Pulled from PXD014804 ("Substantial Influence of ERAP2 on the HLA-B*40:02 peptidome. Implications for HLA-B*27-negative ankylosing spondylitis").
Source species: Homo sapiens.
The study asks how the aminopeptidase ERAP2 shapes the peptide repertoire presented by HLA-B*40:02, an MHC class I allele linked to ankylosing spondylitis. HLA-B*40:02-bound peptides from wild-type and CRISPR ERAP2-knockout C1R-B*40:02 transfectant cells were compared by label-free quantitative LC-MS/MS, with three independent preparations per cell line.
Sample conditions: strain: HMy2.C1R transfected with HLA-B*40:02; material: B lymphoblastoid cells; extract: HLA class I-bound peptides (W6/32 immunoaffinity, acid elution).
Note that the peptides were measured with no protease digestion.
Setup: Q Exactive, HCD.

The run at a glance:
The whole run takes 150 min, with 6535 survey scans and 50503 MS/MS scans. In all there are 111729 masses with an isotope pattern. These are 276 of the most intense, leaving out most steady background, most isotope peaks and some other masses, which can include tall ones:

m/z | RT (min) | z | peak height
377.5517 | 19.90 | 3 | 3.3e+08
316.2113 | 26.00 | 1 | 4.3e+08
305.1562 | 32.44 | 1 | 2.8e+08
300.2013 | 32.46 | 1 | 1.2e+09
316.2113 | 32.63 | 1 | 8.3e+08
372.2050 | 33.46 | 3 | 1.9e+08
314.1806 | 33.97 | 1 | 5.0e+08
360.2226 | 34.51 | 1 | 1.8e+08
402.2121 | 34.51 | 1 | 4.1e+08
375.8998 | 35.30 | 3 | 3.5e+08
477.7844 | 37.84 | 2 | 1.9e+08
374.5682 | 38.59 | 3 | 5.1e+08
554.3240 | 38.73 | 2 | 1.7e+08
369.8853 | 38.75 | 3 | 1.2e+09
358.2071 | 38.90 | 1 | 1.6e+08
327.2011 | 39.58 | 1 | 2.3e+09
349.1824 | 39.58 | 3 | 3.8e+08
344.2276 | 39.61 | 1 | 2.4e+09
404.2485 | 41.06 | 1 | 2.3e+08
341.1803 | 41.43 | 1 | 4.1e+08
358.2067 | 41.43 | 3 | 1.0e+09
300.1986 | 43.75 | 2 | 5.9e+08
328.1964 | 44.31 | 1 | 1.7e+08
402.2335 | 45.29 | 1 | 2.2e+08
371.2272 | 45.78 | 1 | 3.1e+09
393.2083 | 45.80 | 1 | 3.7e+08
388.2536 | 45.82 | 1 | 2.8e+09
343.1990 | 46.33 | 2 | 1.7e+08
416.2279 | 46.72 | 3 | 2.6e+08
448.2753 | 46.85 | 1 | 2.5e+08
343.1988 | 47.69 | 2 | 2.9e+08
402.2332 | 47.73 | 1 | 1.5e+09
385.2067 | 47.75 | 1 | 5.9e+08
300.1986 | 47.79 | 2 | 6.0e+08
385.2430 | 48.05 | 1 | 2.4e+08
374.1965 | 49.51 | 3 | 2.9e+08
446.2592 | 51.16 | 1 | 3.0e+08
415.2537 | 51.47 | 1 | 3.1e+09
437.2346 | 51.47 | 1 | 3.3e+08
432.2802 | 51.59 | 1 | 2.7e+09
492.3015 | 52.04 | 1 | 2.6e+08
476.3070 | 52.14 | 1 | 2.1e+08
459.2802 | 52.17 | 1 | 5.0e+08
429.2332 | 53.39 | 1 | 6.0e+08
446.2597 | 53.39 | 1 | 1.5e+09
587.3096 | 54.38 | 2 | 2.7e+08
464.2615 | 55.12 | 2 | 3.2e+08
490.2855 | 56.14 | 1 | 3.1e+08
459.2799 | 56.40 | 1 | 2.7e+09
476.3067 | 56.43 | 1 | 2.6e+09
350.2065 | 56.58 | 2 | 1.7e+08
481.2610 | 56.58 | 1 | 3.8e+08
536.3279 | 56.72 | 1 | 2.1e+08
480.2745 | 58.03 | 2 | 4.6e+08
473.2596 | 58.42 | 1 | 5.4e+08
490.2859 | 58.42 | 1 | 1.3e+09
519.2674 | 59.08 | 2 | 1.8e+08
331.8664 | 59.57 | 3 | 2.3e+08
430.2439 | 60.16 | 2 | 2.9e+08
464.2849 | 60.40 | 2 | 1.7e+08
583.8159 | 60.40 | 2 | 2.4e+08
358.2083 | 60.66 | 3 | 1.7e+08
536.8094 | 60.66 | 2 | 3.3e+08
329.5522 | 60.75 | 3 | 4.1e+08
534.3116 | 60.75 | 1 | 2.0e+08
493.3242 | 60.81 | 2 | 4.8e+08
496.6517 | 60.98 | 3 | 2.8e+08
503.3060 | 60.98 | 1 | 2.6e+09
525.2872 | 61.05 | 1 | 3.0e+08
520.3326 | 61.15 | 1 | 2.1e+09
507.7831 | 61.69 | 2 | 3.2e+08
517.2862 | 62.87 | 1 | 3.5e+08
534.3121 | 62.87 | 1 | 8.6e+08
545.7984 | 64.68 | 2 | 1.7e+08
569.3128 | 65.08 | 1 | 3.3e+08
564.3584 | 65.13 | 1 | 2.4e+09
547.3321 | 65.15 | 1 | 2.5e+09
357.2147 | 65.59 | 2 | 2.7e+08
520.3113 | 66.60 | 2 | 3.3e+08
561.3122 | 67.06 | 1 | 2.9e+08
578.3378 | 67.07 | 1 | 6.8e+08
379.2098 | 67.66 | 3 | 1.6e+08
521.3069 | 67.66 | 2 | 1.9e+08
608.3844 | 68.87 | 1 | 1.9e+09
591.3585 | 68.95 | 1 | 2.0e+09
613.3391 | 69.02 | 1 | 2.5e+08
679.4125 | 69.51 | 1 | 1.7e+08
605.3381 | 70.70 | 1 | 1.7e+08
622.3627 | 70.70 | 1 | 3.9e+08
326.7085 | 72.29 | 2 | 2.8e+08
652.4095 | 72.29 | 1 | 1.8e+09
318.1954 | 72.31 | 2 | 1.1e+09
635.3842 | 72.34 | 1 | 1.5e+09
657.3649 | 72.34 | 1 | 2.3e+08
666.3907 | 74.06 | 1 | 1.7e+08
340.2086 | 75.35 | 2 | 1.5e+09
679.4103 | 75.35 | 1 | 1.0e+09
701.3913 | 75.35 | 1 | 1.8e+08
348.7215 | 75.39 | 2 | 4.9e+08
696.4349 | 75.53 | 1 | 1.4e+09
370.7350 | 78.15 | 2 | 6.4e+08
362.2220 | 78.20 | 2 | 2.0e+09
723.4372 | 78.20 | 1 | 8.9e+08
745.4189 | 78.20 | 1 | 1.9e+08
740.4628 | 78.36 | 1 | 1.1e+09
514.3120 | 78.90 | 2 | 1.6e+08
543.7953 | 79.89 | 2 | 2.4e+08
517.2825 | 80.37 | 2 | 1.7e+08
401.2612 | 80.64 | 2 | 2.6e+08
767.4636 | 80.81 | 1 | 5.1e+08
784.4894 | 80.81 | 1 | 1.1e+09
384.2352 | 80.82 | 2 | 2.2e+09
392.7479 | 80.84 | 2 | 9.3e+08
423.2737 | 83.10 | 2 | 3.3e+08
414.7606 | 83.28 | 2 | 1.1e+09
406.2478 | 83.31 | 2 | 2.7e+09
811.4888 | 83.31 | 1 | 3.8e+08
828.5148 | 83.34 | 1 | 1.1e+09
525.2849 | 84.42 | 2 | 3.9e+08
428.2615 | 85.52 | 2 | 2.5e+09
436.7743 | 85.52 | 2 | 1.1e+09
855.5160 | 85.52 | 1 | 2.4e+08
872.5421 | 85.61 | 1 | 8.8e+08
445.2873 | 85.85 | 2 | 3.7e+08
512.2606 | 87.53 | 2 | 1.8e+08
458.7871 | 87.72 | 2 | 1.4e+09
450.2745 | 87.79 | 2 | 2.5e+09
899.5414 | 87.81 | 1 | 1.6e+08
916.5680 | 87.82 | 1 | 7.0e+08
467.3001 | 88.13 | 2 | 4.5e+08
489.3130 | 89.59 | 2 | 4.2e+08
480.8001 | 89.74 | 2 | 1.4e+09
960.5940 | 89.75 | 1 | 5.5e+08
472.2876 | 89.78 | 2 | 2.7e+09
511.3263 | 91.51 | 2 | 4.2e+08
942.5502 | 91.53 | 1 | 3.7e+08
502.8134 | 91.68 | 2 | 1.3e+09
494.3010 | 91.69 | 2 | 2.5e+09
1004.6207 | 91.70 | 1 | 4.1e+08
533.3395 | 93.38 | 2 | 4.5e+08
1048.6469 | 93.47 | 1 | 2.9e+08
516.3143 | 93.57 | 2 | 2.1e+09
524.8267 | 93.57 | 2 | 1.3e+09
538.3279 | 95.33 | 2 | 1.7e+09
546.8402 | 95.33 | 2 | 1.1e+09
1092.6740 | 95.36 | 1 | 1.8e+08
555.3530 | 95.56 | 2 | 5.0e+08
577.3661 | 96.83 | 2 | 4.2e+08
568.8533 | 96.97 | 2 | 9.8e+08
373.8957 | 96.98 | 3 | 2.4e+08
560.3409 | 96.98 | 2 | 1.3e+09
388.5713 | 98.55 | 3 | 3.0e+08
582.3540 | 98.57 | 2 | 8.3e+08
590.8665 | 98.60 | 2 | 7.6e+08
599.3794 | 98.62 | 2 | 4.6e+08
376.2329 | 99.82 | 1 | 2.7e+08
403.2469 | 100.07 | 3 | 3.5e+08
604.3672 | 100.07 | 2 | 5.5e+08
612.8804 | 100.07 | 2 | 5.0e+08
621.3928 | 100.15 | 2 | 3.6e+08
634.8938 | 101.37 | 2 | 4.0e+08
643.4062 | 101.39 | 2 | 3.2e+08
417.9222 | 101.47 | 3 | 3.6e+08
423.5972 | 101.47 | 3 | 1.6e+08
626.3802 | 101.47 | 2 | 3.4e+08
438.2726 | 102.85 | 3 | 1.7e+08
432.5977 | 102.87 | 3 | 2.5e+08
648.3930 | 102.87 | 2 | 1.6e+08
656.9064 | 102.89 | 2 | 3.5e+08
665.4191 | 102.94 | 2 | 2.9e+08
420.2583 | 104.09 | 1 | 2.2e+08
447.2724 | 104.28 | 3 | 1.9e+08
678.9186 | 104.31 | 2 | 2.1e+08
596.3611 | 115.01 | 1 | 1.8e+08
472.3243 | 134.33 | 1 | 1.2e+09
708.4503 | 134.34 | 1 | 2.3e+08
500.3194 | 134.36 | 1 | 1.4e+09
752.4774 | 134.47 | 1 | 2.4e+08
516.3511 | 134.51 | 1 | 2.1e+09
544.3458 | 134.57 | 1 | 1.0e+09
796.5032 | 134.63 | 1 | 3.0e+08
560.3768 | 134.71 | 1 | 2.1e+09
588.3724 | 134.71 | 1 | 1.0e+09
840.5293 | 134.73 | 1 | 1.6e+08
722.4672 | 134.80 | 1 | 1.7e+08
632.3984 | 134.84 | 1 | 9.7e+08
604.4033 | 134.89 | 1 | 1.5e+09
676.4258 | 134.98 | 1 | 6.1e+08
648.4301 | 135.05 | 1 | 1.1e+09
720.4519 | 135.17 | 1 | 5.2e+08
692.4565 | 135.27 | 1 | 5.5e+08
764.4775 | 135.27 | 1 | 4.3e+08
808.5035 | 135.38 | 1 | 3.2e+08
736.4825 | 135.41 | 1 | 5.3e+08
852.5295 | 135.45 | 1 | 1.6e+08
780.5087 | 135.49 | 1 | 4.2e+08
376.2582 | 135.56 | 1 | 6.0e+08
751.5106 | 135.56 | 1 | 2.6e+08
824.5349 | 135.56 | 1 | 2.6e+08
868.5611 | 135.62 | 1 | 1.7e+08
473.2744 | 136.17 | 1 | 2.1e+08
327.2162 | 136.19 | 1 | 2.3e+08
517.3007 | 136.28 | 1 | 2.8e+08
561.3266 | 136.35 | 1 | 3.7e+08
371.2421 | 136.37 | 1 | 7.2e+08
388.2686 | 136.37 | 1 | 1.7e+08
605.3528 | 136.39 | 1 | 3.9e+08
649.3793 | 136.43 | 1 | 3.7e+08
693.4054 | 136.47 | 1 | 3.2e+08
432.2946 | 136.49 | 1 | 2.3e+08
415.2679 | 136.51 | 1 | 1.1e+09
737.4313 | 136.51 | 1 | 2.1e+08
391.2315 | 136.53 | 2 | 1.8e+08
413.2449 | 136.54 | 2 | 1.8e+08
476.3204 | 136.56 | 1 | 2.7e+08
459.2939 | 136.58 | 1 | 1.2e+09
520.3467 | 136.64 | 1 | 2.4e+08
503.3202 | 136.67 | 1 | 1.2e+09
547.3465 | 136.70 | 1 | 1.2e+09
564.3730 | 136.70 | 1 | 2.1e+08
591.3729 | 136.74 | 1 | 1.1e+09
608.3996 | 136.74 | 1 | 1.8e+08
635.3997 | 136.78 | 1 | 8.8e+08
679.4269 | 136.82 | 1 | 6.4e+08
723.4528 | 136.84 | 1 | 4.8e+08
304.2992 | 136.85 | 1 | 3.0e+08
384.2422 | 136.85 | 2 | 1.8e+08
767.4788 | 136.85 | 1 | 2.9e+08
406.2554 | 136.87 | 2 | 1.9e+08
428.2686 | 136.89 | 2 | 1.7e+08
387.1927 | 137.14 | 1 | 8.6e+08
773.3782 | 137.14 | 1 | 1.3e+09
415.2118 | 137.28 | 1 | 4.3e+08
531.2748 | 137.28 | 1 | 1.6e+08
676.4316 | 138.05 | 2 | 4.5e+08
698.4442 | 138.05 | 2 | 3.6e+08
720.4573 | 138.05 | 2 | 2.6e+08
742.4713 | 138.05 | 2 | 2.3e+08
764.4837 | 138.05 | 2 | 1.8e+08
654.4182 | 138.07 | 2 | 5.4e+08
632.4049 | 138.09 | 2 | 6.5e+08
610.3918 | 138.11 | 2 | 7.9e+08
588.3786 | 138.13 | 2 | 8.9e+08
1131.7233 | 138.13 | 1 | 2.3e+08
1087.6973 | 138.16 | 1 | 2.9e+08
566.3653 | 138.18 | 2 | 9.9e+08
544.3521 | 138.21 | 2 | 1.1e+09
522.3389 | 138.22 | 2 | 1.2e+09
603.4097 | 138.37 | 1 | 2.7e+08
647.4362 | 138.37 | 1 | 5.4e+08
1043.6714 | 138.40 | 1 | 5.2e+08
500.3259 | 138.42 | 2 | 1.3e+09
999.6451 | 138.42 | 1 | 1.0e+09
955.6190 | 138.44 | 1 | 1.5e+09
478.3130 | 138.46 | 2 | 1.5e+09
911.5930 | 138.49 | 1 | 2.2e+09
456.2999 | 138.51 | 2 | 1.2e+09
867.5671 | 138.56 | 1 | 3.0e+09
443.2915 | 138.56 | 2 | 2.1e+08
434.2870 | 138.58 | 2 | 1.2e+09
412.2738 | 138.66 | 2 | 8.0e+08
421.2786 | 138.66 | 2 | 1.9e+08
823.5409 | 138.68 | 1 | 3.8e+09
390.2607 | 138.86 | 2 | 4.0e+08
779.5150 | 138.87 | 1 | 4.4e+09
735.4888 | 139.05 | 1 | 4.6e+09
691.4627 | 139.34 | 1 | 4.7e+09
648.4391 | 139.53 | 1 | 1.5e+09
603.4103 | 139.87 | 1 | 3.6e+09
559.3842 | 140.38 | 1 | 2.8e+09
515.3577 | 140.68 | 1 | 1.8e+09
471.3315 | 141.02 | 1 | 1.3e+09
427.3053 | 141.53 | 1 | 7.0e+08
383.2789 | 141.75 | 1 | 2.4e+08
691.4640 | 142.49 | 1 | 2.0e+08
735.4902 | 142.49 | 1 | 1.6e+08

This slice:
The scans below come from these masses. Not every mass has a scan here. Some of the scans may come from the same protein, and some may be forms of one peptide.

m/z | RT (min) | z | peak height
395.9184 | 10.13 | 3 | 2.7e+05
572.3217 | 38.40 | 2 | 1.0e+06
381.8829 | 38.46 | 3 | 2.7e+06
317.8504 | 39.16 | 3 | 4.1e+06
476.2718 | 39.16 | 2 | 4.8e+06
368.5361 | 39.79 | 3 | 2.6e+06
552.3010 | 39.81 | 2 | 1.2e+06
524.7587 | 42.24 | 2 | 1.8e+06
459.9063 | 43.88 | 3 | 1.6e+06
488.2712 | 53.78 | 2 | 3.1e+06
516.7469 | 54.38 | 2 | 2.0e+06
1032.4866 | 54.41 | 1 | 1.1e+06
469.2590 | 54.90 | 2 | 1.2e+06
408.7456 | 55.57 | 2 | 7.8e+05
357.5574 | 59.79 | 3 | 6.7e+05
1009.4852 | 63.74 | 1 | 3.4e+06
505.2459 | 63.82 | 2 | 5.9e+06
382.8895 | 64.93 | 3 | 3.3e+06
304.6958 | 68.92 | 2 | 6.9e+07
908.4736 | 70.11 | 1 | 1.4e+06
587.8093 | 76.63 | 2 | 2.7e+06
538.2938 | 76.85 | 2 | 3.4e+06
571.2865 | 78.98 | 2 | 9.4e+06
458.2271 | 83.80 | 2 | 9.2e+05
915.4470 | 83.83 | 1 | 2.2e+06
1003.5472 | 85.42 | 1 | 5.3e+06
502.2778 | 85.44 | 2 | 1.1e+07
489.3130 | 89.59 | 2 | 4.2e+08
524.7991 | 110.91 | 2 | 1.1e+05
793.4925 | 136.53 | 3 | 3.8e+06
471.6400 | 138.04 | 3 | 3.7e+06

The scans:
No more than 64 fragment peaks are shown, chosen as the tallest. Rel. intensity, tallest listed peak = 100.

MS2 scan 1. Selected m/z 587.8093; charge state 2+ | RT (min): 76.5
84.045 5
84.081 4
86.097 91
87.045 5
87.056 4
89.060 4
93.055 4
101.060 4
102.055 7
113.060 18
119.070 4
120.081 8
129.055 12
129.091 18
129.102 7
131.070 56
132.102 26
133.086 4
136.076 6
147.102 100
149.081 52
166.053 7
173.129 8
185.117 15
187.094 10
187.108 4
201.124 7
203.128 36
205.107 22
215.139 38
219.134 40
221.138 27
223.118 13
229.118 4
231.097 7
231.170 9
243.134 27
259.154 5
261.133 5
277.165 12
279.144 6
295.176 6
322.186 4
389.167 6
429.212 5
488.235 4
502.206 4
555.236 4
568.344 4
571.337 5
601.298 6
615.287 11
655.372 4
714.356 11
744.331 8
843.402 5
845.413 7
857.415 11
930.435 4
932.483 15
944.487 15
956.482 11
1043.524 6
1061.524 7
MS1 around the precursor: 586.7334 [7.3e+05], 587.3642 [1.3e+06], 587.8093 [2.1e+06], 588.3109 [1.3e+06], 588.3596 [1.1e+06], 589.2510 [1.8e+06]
Interpreted peaks:
y1 132.102
y2 219.134
y5 568.344
y6 655.372
y8 932.483
y9 1061.524
b2 243.134
b6 744.331
b7 857.415
b7++ 429.212
b8 956.482
b9 1043.524
y2-H2O 201.124
a2 215.139
internal-NYSH 502.206
E-H2O immonium 84.045
L/I immonium 86.097
N immonium 87.056
E immonium 102.055
Y immonium 136.076
Ranked matches: {"LENYSHLVSL": "very strong, 99%"}
From: Zinc finger protein 337 (ZNF337, Q9Y3M9) (or a close relative)

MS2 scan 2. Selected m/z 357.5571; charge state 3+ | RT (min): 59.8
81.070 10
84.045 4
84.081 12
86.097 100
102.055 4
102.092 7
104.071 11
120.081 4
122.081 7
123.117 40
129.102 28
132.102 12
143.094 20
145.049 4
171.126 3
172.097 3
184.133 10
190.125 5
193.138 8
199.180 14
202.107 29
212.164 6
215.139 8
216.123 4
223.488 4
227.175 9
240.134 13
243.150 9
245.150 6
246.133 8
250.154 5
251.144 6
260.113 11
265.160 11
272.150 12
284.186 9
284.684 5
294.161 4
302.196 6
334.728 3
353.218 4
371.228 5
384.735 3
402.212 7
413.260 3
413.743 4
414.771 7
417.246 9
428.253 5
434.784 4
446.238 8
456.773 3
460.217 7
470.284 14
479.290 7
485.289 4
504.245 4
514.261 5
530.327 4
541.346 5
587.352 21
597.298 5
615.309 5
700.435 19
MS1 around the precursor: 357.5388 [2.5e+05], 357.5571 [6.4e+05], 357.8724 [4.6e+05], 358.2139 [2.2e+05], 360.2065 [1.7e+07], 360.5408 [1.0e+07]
Interpreted peaks:
y1 132.102
y3 417.246
y4 530.327
y5 587.352
y6 700.435
y7++ 414.771
y8++ 479.290
b3 371.228
b8++ 470.284
b3-H2O 353.218
a2 215.139
internal-EKLG 428.253
E-H2O immonium 84.045
K-NH3 immonium 84.081
L/I immonium 86.097
E immonium 102.055
Ranked matches: {"LEKLGIERI": "very strong, 99%"}
From: Max dimerization protein 1 (MXD1, Q05195)

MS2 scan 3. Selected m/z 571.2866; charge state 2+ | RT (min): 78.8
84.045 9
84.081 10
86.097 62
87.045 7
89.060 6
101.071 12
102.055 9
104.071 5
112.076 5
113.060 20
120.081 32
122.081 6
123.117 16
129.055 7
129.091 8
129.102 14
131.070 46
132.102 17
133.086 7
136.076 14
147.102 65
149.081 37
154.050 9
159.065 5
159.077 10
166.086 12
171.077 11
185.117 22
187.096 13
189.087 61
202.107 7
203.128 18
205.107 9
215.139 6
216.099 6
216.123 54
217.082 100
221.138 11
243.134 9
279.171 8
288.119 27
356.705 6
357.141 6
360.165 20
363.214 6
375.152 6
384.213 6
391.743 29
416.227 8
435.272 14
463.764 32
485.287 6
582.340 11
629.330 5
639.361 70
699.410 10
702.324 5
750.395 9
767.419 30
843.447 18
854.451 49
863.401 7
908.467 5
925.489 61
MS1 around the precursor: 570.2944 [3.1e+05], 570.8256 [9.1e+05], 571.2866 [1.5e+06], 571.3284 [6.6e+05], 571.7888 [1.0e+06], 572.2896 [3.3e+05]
Interpreted peaks:
y1 132.102
y2 279.171
y3 435.272
y4 582.340
y5 639.361
y6 767.419
y6++ 384.213
y7 854.451
y8 925.489
b2 217.082
b3 288.119
b4 375.152
b8 863.401
y6-NH3 750.395
y8-NH3 908.467
b4-H2O 357.141
a2 189.087
internal-AS 159.077
internal-SQ 216.099
E-H2O immonium 84.045
L/I immonium 86.097
Q immonium 101.071
E immonium 102.055
F immonium 120.081
Ranked matches: {"SEASQGFRFL": "very strong, 99%"}
From: E3 ubiquitin-protein ligase MARCHF7 (MARCHF7, Q9H992)

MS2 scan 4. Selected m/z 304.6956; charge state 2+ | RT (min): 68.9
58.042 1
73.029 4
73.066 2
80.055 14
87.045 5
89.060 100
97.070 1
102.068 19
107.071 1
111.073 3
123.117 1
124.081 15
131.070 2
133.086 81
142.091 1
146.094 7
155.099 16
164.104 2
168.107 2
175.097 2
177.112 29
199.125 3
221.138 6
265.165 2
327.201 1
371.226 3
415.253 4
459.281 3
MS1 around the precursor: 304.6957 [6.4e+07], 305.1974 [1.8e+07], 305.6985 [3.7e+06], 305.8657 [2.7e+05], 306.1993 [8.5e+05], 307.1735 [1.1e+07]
Interpreted peaks: -
Ranked matches: none found

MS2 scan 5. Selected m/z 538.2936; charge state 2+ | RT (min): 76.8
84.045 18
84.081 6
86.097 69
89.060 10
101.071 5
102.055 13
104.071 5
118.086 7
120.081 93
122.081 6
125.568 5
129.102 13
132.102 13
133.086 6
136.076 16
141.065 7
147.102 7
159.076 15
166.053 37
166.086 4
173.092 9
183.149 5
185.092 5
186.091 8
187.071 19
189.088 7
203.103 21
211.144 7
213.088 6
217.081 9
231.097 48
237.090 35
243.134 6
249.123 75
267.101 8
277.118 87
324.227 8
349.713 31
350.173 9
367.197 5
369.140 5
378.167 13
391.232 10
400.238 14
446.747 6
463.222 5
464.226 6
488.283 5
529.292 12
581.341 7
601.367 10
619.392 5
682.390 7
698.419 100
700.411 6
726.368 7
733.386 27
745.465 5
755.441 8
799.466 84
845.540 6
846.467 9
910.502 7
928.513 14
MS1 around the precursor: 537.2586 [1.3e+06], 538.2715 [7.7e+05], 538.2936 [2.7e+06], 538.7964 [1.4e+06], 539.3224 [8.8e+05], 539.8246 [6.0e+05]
Interpreted peaks:
y1 118.086
y4 488.283
y5 601.367
y6 698.419
y6++ 349.713
y7 799.466
y7++ 400.238
y8 928.513
b2 277.118
b3 378.167
y7-H2O++ 391.232
y8-H2O 910.502
a2 249.123
a3 350.173
precursor-H2O++ 529.292
internal-PL-CO 183.149
internal-ET-CO 203.103
internal-PL 211.144
internal-ET-H2O 213.088
internal-ET 231.097
internal-PLRVD 581.341
E-H2O immonium 84.045
L/I immonium 86.097
E immonium 102.055
F immonium 120.081
Ranked matches: {"FETPLRVDV": "very strong, 99%"}
From: Eukaryotic translation initiation factor 4 gamma 1 (EIF4G1, Q04637)

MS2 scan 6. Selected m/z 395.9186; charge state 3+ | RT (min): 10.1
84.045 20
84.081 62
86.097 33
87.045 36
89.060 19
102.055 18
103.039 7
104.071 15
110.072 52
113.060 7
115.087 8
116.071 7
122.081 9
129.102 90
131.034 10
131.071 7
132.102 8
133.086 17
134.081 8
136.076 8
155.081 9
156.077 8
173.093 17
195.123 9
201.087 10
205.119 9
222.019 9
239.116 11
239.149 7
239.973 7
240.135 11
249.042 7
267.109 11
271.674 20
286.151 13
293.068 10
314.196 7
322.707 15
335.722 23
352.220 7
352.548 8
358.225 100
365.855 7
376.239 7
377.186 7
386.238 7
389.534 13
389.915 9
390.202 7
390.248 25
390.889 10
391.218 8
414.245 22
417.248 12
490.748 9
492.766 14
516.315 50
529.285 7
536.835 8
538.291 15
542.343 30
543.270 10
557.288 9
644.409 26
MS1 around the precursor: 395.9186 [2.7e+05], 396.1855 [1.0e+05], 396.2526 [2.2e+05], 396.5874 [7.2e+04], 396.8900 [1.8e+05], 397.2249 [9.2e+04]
Interpreted peaks:
y1 132.102
y3 417.248
y4 516.315
y5 644.409
y5++ 322.707
b2 286.151
b3 414.245
b4 542.343
b4++ 271.674
b5++ 335.722
y5-NH3++ 314.196
precursor-H2O+++ 389.915
precursor-NH3+++ 390.248
internal-EKK 386.238
E-H2O immonium 84.045
K-NH3 immonium 84.081
L/I immonium 86.097
E immonium 102.055
Ranked matches: {"REKKKVERL": "very strong, 99%"}
From: Protein DEK (DEK, P35659)

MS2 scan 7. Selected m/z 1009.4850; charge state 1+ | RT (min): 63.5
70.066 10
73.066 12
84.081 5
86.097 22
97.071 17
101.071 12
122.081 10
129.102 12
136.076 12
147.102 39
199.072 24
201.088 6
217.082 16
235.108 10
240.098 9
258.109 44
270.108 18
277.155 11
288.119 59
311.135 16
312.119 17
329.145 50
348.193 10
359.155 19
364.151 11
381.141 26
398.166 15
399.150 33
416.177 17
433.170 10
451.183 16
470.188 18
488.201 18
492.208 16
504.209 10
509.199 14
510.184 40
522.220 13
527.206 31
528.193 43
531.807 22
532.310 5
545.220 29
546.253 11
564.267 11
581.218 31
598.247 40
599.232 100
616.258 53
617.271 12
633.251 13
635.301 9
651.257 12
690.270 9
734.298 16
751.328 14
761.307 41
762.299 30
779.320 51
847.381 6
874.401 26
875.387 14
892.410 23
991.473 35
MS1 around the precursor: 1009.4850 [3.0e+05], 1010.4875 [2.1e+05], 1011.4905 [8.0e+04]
Interpreted peaks:
b2 258.109
b3 329.145
b4 416.177
b5 545.220
b6 616.258
b7 779.320
b8 892.410
b4-H2O 398.166
b4-NH3 399.150
b5-H2O 527.206
b5-NH3 528.193
b6-H2O 598.247
b6-NH3 599.232
b7-H2O 761.307
b7-NH3 762.299
b8-H2O 874.401
b8-NH3 875.387
a1 101.071
a7 751.328
precursor-H2O 991.473
internal-SE-H2O 199.072
internal-EA 201.088
internal-SE 217.082
internal-AY 235.108
internal-EAS-H2O 270.108
internal-YL 277.155
internal-EAS 288.119
internal-AYL 348.193
internal-ASEA 359.155
internal-EAY 364.151
internal-SEAY 451.183
L/I immonium 86.097
Y immonium 136.076
Ranked matches: {"QEASEAYLV": "very strong, 99%"}
From: Histone H3.2 (H3C15, Q71DI3) (or a close relative)

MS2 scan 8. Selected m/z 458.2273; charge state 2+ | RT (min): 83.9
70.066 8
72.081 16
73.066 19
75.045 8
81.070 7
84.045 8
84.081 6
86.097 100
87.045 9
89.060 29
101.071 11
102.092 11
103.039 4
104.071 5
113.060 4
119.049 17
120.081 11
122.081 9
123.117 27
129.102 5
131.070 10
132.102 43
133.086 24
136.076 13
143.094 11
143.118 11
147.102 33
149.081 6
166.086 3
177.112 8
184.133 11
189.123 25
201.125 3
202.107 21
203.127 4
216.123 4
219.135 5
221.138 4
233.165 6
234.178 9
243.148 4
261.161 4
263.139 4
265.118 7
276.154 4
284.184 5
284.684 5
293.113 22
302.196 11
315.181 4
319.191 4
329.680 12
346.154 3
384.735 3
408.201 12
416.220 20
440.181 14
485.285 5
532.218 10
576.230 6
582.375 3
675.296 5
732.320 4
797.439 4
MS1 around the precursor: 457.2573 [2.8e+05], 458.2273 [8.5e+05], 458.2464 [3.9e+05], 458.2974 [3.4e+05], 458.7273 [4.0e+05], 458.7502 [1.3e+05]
Interpreted peaks:
y1 132.102
y2 189.123
y3 276.154
b2 293.113
b3 440.181
a2 265.118
E-H2O immonium 84.045
L/I immonium 86.097
F immonium 120.081
Y immonium 136.076
Ranked matches: {"YEFISSGL": "strong, 95%"}
From: E3 ubiquitin-protein ligase MARCHF7 (MARCHF7, Q9H992)

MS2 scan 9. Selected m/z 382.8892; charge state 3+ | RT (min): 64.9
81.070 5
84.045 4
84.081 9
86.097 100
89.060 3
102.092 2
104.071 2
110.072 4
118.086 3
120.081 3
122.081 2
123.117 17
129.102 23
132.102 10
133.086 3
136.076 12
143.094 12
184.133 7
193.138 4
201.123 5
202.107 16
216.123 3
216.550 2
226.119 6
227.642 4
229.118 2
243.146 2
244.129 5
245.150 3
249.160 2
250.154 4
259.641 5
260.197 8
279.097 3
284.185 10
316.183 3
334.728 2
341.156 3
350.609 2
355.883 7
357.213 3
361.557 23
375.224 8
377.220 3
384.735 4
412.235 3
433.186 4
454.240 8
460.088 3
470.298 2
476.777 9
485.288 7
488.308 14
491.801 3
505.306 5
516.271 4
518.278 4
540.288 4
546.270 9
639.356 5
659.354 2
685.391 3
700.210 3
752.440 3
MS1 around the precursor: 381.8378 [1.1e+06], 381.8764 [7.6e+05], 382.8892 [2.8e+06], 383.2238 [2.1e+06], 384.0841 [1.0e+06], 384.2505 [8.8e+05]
Interpreted peaks:
y1 132.102
y2 260.197
y3 375.224
y4 488.308
b3 433.186
b4 546.270
b5 659.354
y3-H2O 357.213
y4-H2O 470.298
y8-NH3++ 491.801
a4 518.278
precursor-CH4SO+++ 361.557
E-H2O immonium 84.045
K-NH3 immonium 84.081
L/I immonium 86.097
Ranked matches: {"M[+15.9949]ERIILDKL": "very strong, 99%"}
From: Cyclin-I (CCNI, Q14094)

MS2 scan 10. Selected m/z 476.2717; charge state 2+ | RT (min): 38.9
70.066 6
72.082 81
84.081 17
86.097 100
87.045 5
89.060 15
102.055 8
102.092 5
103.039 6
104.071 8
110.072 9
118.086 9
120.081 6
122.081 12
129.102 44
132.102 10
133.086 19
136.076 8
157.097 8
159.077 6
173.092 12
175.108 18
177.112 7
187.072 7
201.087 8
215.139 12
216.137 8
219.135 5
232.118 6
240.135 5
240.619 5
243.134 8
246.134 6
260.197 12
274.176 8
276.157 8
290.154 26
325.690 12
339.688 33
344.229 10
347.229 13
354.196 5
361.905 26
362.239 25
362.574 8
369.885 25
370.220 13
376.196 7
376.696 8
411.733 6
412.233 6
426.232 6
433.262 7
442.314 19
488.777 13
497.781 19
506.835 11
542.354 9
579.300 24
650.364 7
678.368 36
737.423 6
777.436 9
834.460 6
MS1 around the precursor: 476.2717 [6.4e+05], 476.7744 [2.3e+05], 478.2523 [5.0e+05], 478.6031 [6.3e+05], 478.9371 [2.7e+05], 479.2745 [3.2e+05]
Interpreted peaks:
y1 118.086
y2 175.108
y3 274.176
b4++ 240.619
b5 579.300
b5++ 290.154
b6 678.368
b6++ 339.688
b7 777.436
b8 834.460
y2-H2O 157.097
V immonium 72.082
H immonium 110.072
Ranked matches: {"RDHAVVVGV": "strong, 95%"}
From: RNA 2'-O-methyltransferase FBLL1 (FBLL1, A6NHQ2) (or a close relative)

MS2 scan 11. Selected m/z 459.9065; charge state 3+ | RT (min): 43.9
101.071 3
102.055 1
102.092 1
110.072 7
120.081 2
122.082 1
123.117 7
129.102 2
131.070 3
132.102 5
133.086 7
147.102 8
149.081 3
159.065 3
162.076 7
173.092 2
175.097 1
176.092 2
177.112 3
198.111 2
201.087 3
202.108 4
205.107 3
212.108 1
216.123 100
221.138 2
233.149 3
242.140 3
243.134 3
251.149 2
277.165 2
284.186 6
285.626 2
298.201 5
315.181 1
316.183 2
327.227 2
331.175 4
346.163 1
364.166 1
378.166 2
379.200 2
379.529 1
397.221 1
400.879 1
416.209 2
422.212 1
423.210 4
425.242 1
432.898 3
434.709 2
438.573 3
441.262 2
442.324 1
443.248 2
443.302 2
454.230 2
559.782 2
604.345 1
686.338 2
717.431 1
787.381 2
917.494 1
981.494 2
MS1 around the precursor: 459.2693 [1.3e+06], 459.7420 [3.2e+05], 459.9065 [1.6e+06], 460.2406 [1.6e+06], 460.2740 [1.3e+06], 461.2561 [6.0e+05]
Interpreted peaks:
y1 132.102
y3 397.221
b3 423.210
b3++ 212.108
b4++ 285.626
b6++ 378.166
b7++ 434.709
b8 981.494
b9++ 559.782
y2-NH3 243.134
b8-CH4SO 917.494
precursor-CH4SO+++ 438.573
precursor-NH3+++ 454.230
Q immonium 101.071
E immonium 102.055
H immonium 110.072
Ranked matches: {"REHM[+15.9949]GQLLHQL": "strong, 90%"}
From: Eukaryotic translation initiation factor 4 gamma 1 (EIF4G1, Q04637)

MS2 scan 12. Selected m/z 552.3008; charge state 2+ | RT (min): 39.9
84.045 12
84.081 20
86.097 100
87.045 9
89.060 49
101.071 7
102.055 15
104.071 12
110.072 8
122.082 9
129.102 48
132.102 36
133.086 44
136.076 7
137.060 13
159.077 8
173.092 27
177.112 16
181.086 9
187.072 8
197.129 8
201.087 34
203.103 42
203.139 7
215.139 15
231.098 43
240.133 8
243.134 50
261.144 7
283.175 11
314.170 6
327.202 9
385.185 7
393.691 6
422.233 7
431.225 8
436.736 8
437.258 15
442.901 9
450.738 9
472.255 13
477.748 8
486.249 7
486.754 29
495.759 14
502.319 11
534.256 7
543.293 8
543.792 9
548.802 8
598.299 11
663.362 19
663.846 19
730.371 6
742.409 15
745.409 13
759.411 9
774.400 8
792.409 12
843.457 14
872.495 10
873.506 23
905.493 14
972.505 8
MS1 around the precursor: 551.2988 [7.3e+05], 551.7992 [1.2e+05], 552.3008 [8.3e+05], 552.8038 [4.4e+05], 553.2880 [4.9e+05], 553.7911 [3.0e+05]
Interpreted peaks:
y1 132.102
y2 261.144
y6 745.409
y7 873.506
y7++ 437.258
b2 231.098
b6 730.371
b7 843.457
b7++ 422.233
b8 972.505
b8++ 486.754
y2-H2O 243.134
b8-H2O++ 477.748
a2 203.103
precursor-H2O++ 543.293
precursor-NH3++ 543.792
E-H2O immonium 84.045
K-NH3 immonium 84.081
L/I immonium 86.097
E immonium 102.055
Ranked matches: {"TEKNKELEI": "very strong, 98%"}
From: Nucleoprotein TPR (TPR, P12270)

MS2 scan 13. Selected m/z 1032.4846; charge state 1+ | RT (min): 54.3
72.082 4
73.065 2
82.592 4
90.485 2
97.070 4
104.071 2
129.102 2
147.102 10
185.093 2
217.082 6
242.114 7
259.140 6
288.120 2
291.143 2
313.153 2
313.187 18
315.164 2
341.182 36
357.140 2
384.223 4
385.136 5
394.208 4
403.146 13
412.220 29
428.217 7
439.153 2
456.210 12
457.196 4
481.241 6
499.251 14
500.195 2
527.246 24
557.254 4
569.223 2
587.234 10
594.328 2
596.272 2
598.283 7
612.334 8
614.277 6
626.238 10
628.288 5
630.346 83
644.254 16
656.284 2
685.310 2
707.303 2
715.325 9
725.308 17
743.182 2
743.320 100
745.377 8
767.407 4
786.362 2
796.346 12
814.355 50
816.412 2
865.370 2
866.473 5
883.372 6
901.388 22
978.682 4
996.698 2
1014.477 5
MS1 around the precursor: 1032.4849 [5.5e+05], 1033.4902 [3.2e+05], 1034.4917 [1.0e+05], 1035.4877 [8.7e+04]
Interpreted peaks:
y7 630.346
y8 745.377
y9 816.412
b2 217.082
b3 288.120
b4 403.146
b5 500.195
b6 587.234
b7 644.254
b8 743.320
b9 814.355
b10 901.388
y7-H2O 612.334
b6-H2O 569.223
b7-H2O 626.238
b8-H2O 725.308
b9-H2O 796.346
b10-H2O 883.372
a8 715.325
a9 786.362
precursor-H2O 1014.477
internal-PS 185.093
internal-PSG 242.114
internal-SGVA 315.164
internal-PSGV 341.182
internal-DPSG 357.140
internal-PSGVA 412.220
internal-PSGVAS 499.251
V immonium 72.082
Ranked matches: {"SEADPSGVASI": "very strong, 99%"}
From: Apoptosis regulatory protein Siva (SIVA1, O15304)

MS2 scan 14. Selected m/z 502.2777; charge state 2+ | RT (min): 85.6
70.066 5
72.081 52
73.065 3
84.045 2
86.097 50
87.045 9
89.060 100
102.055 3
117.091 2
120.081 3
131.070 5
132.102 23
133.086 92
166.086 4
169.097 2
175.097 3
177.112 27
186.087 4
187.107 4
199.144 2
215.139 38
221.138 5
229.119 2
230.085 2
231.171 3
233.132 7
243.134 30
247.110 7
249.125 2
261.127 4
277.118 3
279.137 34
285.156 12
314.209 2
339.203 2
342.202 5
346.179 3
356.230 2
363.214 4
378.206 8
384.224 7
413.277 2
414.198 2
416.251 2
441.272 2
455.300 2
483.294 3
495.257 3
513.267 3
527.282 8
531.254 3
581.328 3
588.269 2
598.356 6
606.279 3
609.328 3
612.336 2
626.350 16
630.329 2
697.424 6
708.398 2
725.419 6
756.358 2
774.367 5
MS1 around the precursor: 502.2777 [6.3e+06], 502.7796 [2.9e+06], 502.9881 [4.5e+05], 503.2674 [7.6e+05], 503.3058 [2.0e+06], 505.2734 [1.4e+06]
Interpreted peaks:
y1 132.102
y2 279.137
y3 378.206
b2 243.134
b3 342.202
b5 527.282
b6 626.350
b7 725.419
y2-H2O 261.127
y4-CH4SO 413.277
b6-NH3 609.328
b7-NH3 708.398
a2 215.139
a3 314.209
a6 598.356
a7 697.424
internal-GQ 186.087
internal-VV 199.144
internal-EV 229.119
internal-VM[+15.9949] 247.110
internal-VGQ 285.156
internal-VVM[+15.9949] 346.179
internal-VGQV 384.224
internal-EVGQ 414.198
V immonium 72.081
E-H2O immonium 84.045
L/I immonium 86.097
E immonium 102.055
Ranked matches: {"LEVGQVVM[+15.9949]L": "very strong, 99%"}
From: E3 ubiquitin-protein ligase UHRF1 (UHRF1, Q96T88)

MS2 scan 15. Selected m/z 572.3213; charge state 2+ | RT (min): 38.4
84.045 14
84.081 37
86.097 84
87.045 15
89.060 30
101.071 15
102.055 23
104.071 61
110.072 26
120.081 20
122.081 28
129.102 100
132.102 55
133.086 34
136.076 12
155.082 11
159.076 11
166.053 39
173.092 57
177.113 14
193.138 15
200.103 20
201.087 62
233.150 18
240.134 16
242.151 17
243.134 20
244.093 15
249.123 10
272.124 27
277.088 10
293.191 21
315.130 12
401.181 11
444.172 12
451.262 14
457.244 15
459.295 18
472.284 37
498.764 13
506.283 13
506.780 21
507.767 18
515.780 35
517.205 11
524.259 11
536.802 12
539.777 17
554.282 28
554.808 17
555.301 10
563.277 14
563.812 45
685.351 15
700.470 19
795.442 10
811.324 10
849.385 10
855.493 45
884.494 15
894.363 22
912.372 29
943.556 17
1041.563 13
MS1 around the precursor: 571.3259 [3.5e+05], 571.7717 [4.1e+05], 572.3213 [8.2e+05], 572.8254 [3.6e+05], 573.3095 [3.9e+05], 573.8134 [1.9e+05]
Interpreted peaks:
y1 132.102
y4 459.295
y6 700.470
y8 943.556
y8++ 472.284
y9++ 536.802
b2 201.087
b3 315.130
b4 444.172
b6 685.351
b8 884.494
b9++ 506.780
y2-H2O 242.151
y2-NH3 243.134
b7-H2O 795.442
a2 173.092
precursor-NH3++ 563.812
E-H2O immonium 84.045
K-NH3 immonium 84.081
L/I immonium 86.097
Q immonium 101.071
E immonium 102.055
Ranked matches: {"AENEKLKAQL": "very strong, 99%"}
From: Protein phosphatase 1 regulatory subunit 12A (PPP1R12A, O14974)

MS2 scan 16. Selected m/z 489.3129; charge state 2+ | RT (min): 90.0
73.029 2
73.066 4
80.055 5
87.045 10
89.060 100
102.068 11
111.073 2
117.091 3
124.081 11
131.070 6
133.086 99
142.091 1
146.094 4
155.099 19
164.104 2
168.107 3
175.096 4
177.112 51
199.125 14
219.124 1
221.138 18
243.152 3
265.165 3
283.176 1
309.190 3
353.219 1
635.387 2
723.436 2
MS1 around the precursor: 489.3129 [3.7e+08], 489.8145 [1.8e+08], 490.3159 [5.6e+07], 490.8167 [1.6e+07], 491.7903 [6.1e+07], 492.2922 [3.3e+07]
Interpreted peaks: -
Ranked matches: unknown

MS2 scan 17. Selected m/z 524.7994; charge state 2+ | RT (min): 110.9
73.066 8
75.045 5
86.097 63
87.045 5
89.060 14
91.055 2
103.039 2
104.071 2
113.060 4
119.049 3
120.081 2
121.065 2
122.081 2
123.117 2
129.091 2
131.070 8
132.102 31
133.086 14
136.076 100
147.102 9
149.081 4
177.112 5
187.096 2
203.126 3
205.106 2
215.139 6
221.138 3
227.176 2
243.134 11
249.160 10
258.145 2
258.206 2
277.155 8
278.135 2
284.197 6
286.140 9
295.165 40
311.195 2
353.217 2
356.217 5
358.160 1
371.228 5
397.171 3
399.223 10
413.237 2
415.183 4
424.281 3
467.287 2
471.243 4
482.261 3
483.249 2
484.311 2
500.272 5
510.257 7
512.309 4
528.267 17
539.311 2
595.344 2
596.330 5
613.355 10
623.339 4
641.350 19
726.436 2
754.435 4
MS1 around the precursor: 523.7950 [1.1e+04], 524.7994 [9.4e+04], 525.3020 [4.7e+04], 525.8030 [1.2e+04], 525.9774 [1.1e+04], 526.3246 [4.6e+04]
Interpreted peaks:
y1 132.102
y2 295.165
b2 243.134
b3 356.217
b4 471.243
b5 528.267
b6 641.350
b7 754.435
y2-H2O 277.155
b5-H2O 510.257
b6-H2O 623.339
a2 215.139
a5 500.272
a6 613.355
a7 726.436
internal-II 227.176
internal-GII 284.197
internal-LDG 286.140
internal-ELD 358.160
internal-LDGI 399.223
internal-ELDG 415.183
L/I immonium 86.097
Y immonium 136.076
Ranked matches: {"LELDGIIYL": "very strong, 98%"}
From: Deoxycytidine kinase (DCK, P27707)

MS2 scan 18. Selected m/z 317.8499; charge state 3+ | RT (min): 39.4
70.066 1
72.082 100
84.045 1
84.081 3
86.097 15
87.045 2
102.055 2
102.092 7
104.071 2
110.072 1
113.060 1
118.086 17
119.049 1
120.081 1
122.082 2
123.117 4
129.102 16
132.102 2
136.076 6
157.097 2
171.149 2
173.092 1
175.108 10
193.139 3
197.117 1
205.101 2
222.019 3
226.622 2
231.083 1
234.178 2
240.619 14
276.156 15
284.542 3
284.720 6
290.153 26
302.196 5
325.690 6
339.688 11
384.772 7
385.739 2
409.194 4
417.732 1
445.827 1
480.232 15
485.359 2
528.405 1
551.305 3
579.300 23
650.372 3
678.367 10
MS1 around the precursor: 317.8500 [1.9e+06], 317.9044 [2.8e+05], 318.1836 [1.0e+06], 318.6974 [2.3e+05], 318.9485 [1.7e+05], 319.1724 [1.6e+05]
The same neutral mass as scan 10, in a different charge state and at about the same time. Recurring here: that scan's b4++, b5, b5++, b6, b6++, y1 and y2.
Interpreted peaks:
y1 118.086
y2 175.108
b3 409.194
b3++ 205.101
b4 480.232
b4++ 240.619
b5 579.300
b5++ 290.153
b6 678.367
b6++ 339.688
b8++ 417.732
y2-H2O 157.097
a5 551.305
a6 650.372
V immonium 72.082
H immonium 110.072
Ranked matches: {"RDHAVVVGV": "very strong, 99%"}
From: RNA 2'-O-methyltransferase FBLL1 (FBLL1, A6NHQ2) (or a close relative)

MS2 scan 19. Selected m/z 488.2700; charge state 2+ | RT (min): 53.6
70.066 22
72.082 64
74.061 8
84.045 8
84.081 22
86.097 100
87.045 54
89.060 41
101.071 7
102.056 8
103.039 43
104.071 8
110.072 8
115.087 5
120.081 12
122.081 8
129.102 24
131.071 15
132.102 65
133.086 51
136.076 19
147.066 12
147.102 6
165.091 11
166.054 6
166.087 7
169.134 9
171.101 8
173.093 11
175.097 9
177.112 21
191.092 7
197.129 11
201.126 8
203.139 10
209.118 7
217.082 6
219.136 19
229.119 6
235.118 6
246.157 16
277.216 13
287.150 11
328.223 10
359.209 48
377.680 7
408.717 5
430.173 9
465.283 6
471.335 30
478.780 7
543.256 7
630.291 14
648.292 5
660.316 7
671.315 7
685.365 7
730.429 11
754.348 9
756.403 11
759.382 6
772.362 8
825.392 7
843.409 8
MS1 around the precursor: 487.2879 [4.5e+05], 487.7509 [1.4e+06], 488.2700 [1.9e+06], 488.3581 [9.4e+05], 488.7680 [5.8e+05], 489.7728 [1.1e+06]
Interpreted peaks: -
Ranked matches: unknown

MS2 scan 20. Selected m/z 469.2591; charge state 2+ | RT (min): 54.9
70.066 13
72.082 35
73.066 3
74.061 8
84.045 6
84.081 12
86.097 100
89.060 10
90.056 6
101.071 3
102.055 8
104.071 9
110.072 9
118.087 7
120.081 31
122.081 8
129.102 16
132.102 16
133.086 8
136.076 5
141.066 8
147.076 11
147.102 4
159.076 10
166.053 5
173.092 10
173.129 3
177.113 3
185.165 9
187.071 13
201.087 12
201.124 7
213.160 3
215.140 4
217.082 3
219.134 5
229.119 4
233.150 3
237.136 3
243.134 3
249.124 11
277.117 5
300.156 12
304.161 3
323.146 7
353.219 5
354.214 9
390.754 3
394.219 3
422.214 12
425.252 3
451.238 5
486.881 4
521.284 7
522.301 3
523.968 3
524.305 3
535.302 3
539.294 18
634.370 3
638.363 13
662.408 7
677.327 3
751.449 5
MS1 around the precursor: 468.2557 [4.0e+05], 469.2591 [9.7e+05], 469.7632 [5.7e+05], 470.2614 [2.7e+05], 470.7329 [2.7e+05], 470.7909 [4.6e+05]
Interpreted peaks:
y1 118.087
y3 354.214
y4 425.252
y5 539.294
y6 638.363
y7 751.449
b2 187.071
b3 300.156
a2 159.076
internal-NAH 323.146
internal-VNAH 422.214
V immonium 72.082
L/I immonium 86.097
H immonium 110.072
Ranked matches: {"ADLVNAHVV": "very strong, 99%"}
From: Uridine 5'-monophosphate synthase (UMPS, P11172)

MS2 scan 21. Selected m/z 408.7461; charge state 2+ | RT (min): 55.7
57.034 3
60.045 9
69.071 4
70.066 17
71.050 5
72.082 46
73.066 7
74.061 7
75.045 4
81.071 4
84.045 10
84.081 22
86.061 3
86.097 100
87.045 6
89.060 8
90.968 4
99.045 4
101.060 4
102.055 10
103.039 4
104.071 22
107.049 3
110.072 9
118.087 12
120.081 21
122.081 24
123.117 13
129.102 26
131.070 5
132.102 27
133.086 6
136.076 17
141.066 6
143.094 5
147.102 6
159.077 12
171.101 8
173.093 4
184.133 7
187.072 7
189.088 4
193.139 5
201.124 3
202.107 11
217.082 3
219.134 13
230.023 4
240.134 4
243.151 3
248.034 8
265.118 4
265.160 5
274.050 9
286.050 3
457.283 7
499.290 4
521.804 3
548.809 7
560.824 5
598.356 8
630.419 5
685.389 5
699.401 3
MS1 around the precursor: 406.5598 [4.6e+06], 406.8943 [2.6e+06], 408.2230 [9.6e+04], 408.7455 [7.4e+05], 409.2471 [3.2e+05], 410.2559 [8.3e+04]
Interpreted peaks:
y1 132.102
y2 219.134
b5 499.290
b6 598.356
b7 685.389
y2-H2O 201.124
b2-H2O 240.134
S immonium 60.045
V immonium 72.082
E-H2O immonium 84.045
K-NH3 immonium 84.081
L/I immonium 86.097
E immonium 102.055
Ranked matches: {"KELGAVSL": "moderate, 65%", "KGDVVVSL": "very weak, 25%"}
Different peptides fit this precursor.
From: DDB1- and CUL4-associated factor 12 (DCAF12, Q5T6F0), if the peptide is right

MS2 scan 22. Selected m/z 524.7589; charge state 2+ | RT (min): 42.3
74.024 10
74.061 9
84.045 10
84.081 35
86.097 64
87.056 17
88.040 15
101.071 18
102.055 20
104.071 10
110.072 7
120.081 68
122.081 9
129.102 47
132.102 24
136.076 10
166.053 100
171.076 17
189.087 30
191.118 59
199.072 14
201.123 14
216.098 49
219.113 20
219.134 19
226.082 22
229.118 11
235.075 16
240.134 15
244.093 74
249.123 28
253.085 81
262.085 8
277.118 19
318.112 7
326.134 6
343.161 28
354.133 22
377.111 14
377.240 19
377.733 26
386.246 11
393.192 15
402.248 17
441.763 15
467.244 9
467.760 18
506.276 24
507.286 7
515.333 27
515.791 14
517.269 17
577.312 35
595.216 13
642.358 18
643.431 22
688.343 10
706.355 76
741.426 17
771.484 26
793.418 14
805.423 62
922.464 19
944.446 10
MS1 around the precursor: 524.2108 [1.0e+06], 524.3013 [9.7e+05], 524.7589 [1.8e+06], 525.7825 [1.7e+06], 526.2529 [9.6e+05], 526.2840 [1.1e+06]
Interpreted peaks:
y1 166.053
y3 393.192
y4 506.276
y5 577.312
y6 706.355
y7 805.423
b2 244.093
b3 343.161
y6-CH4SO 642.358
y6-H2O 688.343
y7-CH4SO 741.426
b2-H2O 226.082
b3-NH3 326.134
a1 87.056
a2 216.098
E-H2O immonium 84.045
L/I immonium 86.097
E immonium 102.055
Ranked matches: {"NEVEALRAM[+15.9949]": "very strong, 99%"}
From: Rab GTPase-activating protein 1-like (RABGAP1L, Q5R372)

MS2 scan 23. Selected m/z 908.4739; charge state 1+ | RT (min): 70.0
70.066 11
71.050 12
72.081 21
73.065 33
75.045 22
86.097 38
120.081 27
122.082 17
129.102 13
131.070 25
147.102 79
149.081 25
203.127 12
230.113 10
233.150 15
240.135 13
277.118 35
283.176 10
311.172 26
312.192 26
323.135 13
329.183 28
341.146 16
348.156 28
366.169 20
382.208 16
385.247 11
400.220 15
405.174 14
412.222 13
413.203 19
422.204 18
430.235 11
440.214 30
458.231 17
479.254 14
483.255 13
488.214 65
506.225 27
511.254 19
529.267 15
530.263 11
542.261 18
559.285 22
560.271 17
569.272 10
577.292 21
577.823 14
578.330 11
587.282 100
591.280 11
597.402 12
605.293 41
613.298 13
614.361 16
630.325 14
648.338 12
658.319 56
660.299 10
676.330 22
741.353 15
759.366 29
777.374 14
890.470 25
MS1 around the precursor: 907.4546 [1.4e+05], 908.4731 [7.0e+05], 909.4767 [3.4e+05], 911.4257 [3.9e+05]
Interpreted peaks:
y2 233.150
b2 277.118
b3 348.156
b4 405.174
b5 506.225
b6 605.293
b7 676.330
b8 777.374
y4-H2O 385.247
b5-H2O 488.214
b6-H2O 587.282
b7-H2O 658.319
b8-H2O 759.366
a7 648.338
precursor-H2O 890.470
internal-AGT 230.113
internal-AGTV 329.183
V immonium 72.081
L/I immonium 86.097
F immonium 120.081
Ranked matches: {"FEAGTVATL": "very strong, 99%"}
From: Synaptojanin-2 (SYNJ2, O15056)

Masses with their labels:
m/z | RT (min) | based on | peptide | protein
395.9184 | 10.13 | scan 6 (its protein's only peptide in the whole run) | REKKKVERL | DEK (rests on one peptide)
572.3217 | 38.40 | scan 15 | AENEKLKAQL | PPP1R12A
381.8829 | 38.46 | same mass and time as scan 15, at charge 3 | AENEKLKAQL | PPP1R12A
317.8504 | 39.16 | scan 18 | RDHAVVVGV | FBLL1 (or a close relative)
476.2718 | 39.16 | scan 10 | RDHAVVVGV | FBLL1 (or a close relative)
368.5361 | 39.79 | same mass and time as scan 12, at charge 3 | TEKNKELEI | TPR
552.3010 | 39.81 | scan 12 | TEKNKELEI | TPR
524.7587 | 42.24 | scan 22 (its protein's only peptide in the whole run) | NEVEALRAM[+15.9949] | RABGAP1L (rests on one peptide)
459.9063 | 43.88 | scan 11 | REHM[+15.9949]GQLLHQL | EIF4G1
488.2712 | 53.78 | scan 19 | no label | -
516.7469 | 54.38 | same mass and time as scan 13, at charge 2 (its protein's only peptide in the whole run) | SEADPSGVASI | SIVA1 (rests on one peptide)
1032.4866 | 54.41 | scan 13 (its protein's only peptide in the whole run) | SEADPSGVASI | SIVA1 (rests on one peptide)
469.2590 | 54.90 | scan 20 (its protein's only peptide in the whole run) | ADLVNAHVV | UMPS (rests on one peptide)
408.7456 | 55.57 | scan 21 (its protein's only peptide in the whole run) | KELGAVSL (uncertain) | DCAF12, if the peptide is right (rests on one peptide)
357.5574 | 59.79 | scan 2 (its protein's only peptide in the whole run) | LEKLGIERI | MXD1 (rests on one peptide)
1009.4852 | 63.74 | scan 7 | QEASEAYLV | H3C15 (or a close relative)
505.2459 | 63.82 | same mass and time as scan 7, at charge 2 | QEASEAYLV | H3C15 (or a close relative)
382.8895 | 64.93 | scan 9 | M[+15.9949]ERIILDKL | CCNI
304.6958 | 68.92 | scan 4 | probably an ethoxylated polymer, one of a series 44.026 Da apart in neutral mass | -
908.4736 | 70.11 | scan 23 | FEAGTVATL | SYNJ2
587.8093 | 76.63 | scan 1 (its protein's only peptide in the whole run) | LENYSHLVSL | ZNF337 (or a close relative) (rests on one peptide)
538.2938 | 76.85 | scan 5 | FETPLRVDV | EIF4G1
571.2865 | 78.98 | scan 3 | SEASQGFRFL | MARCHF7
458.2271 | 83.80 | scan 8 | YEFISSGL | MARCHF7
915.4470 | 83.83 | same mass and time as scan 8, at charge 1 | YEFISSGL | MARCHF7
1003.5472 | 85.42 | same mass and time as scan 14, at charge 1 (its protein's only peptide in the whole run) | LEVGQVVM[+15.9949]L | UHRF1 (rests on one peptide)
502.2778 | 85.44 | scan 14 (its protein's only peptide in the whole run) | LEVGQVVM[+15.9949]L | UHRF1 (rests on one peptide)
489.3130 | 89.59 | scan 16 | probably an ethoxylated polymer, one of a series 44.026 Da apart in neutral mass | -
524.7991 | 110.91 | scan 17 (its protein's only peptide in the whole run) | LELDGIIYL | DCK (rests on one peptide)
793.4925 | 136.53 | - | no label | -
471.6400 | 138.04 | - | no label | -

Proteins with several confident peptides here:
- Scans 3 and 8: 2 peptides of E3 ubiquitin-protein ligase MARCHF7 (MARCHF7, Q9H992). These scans cover residues 342-351 and 634-641 of its 704 residues.
- Scans 5 and 11: 2 peptides of Eukaryotic translation initiation factor 4 gamma 1 (EIF4G1, Q04637). These scans cover residues 1294-1304 and 1493-1501 of its 1599 residues.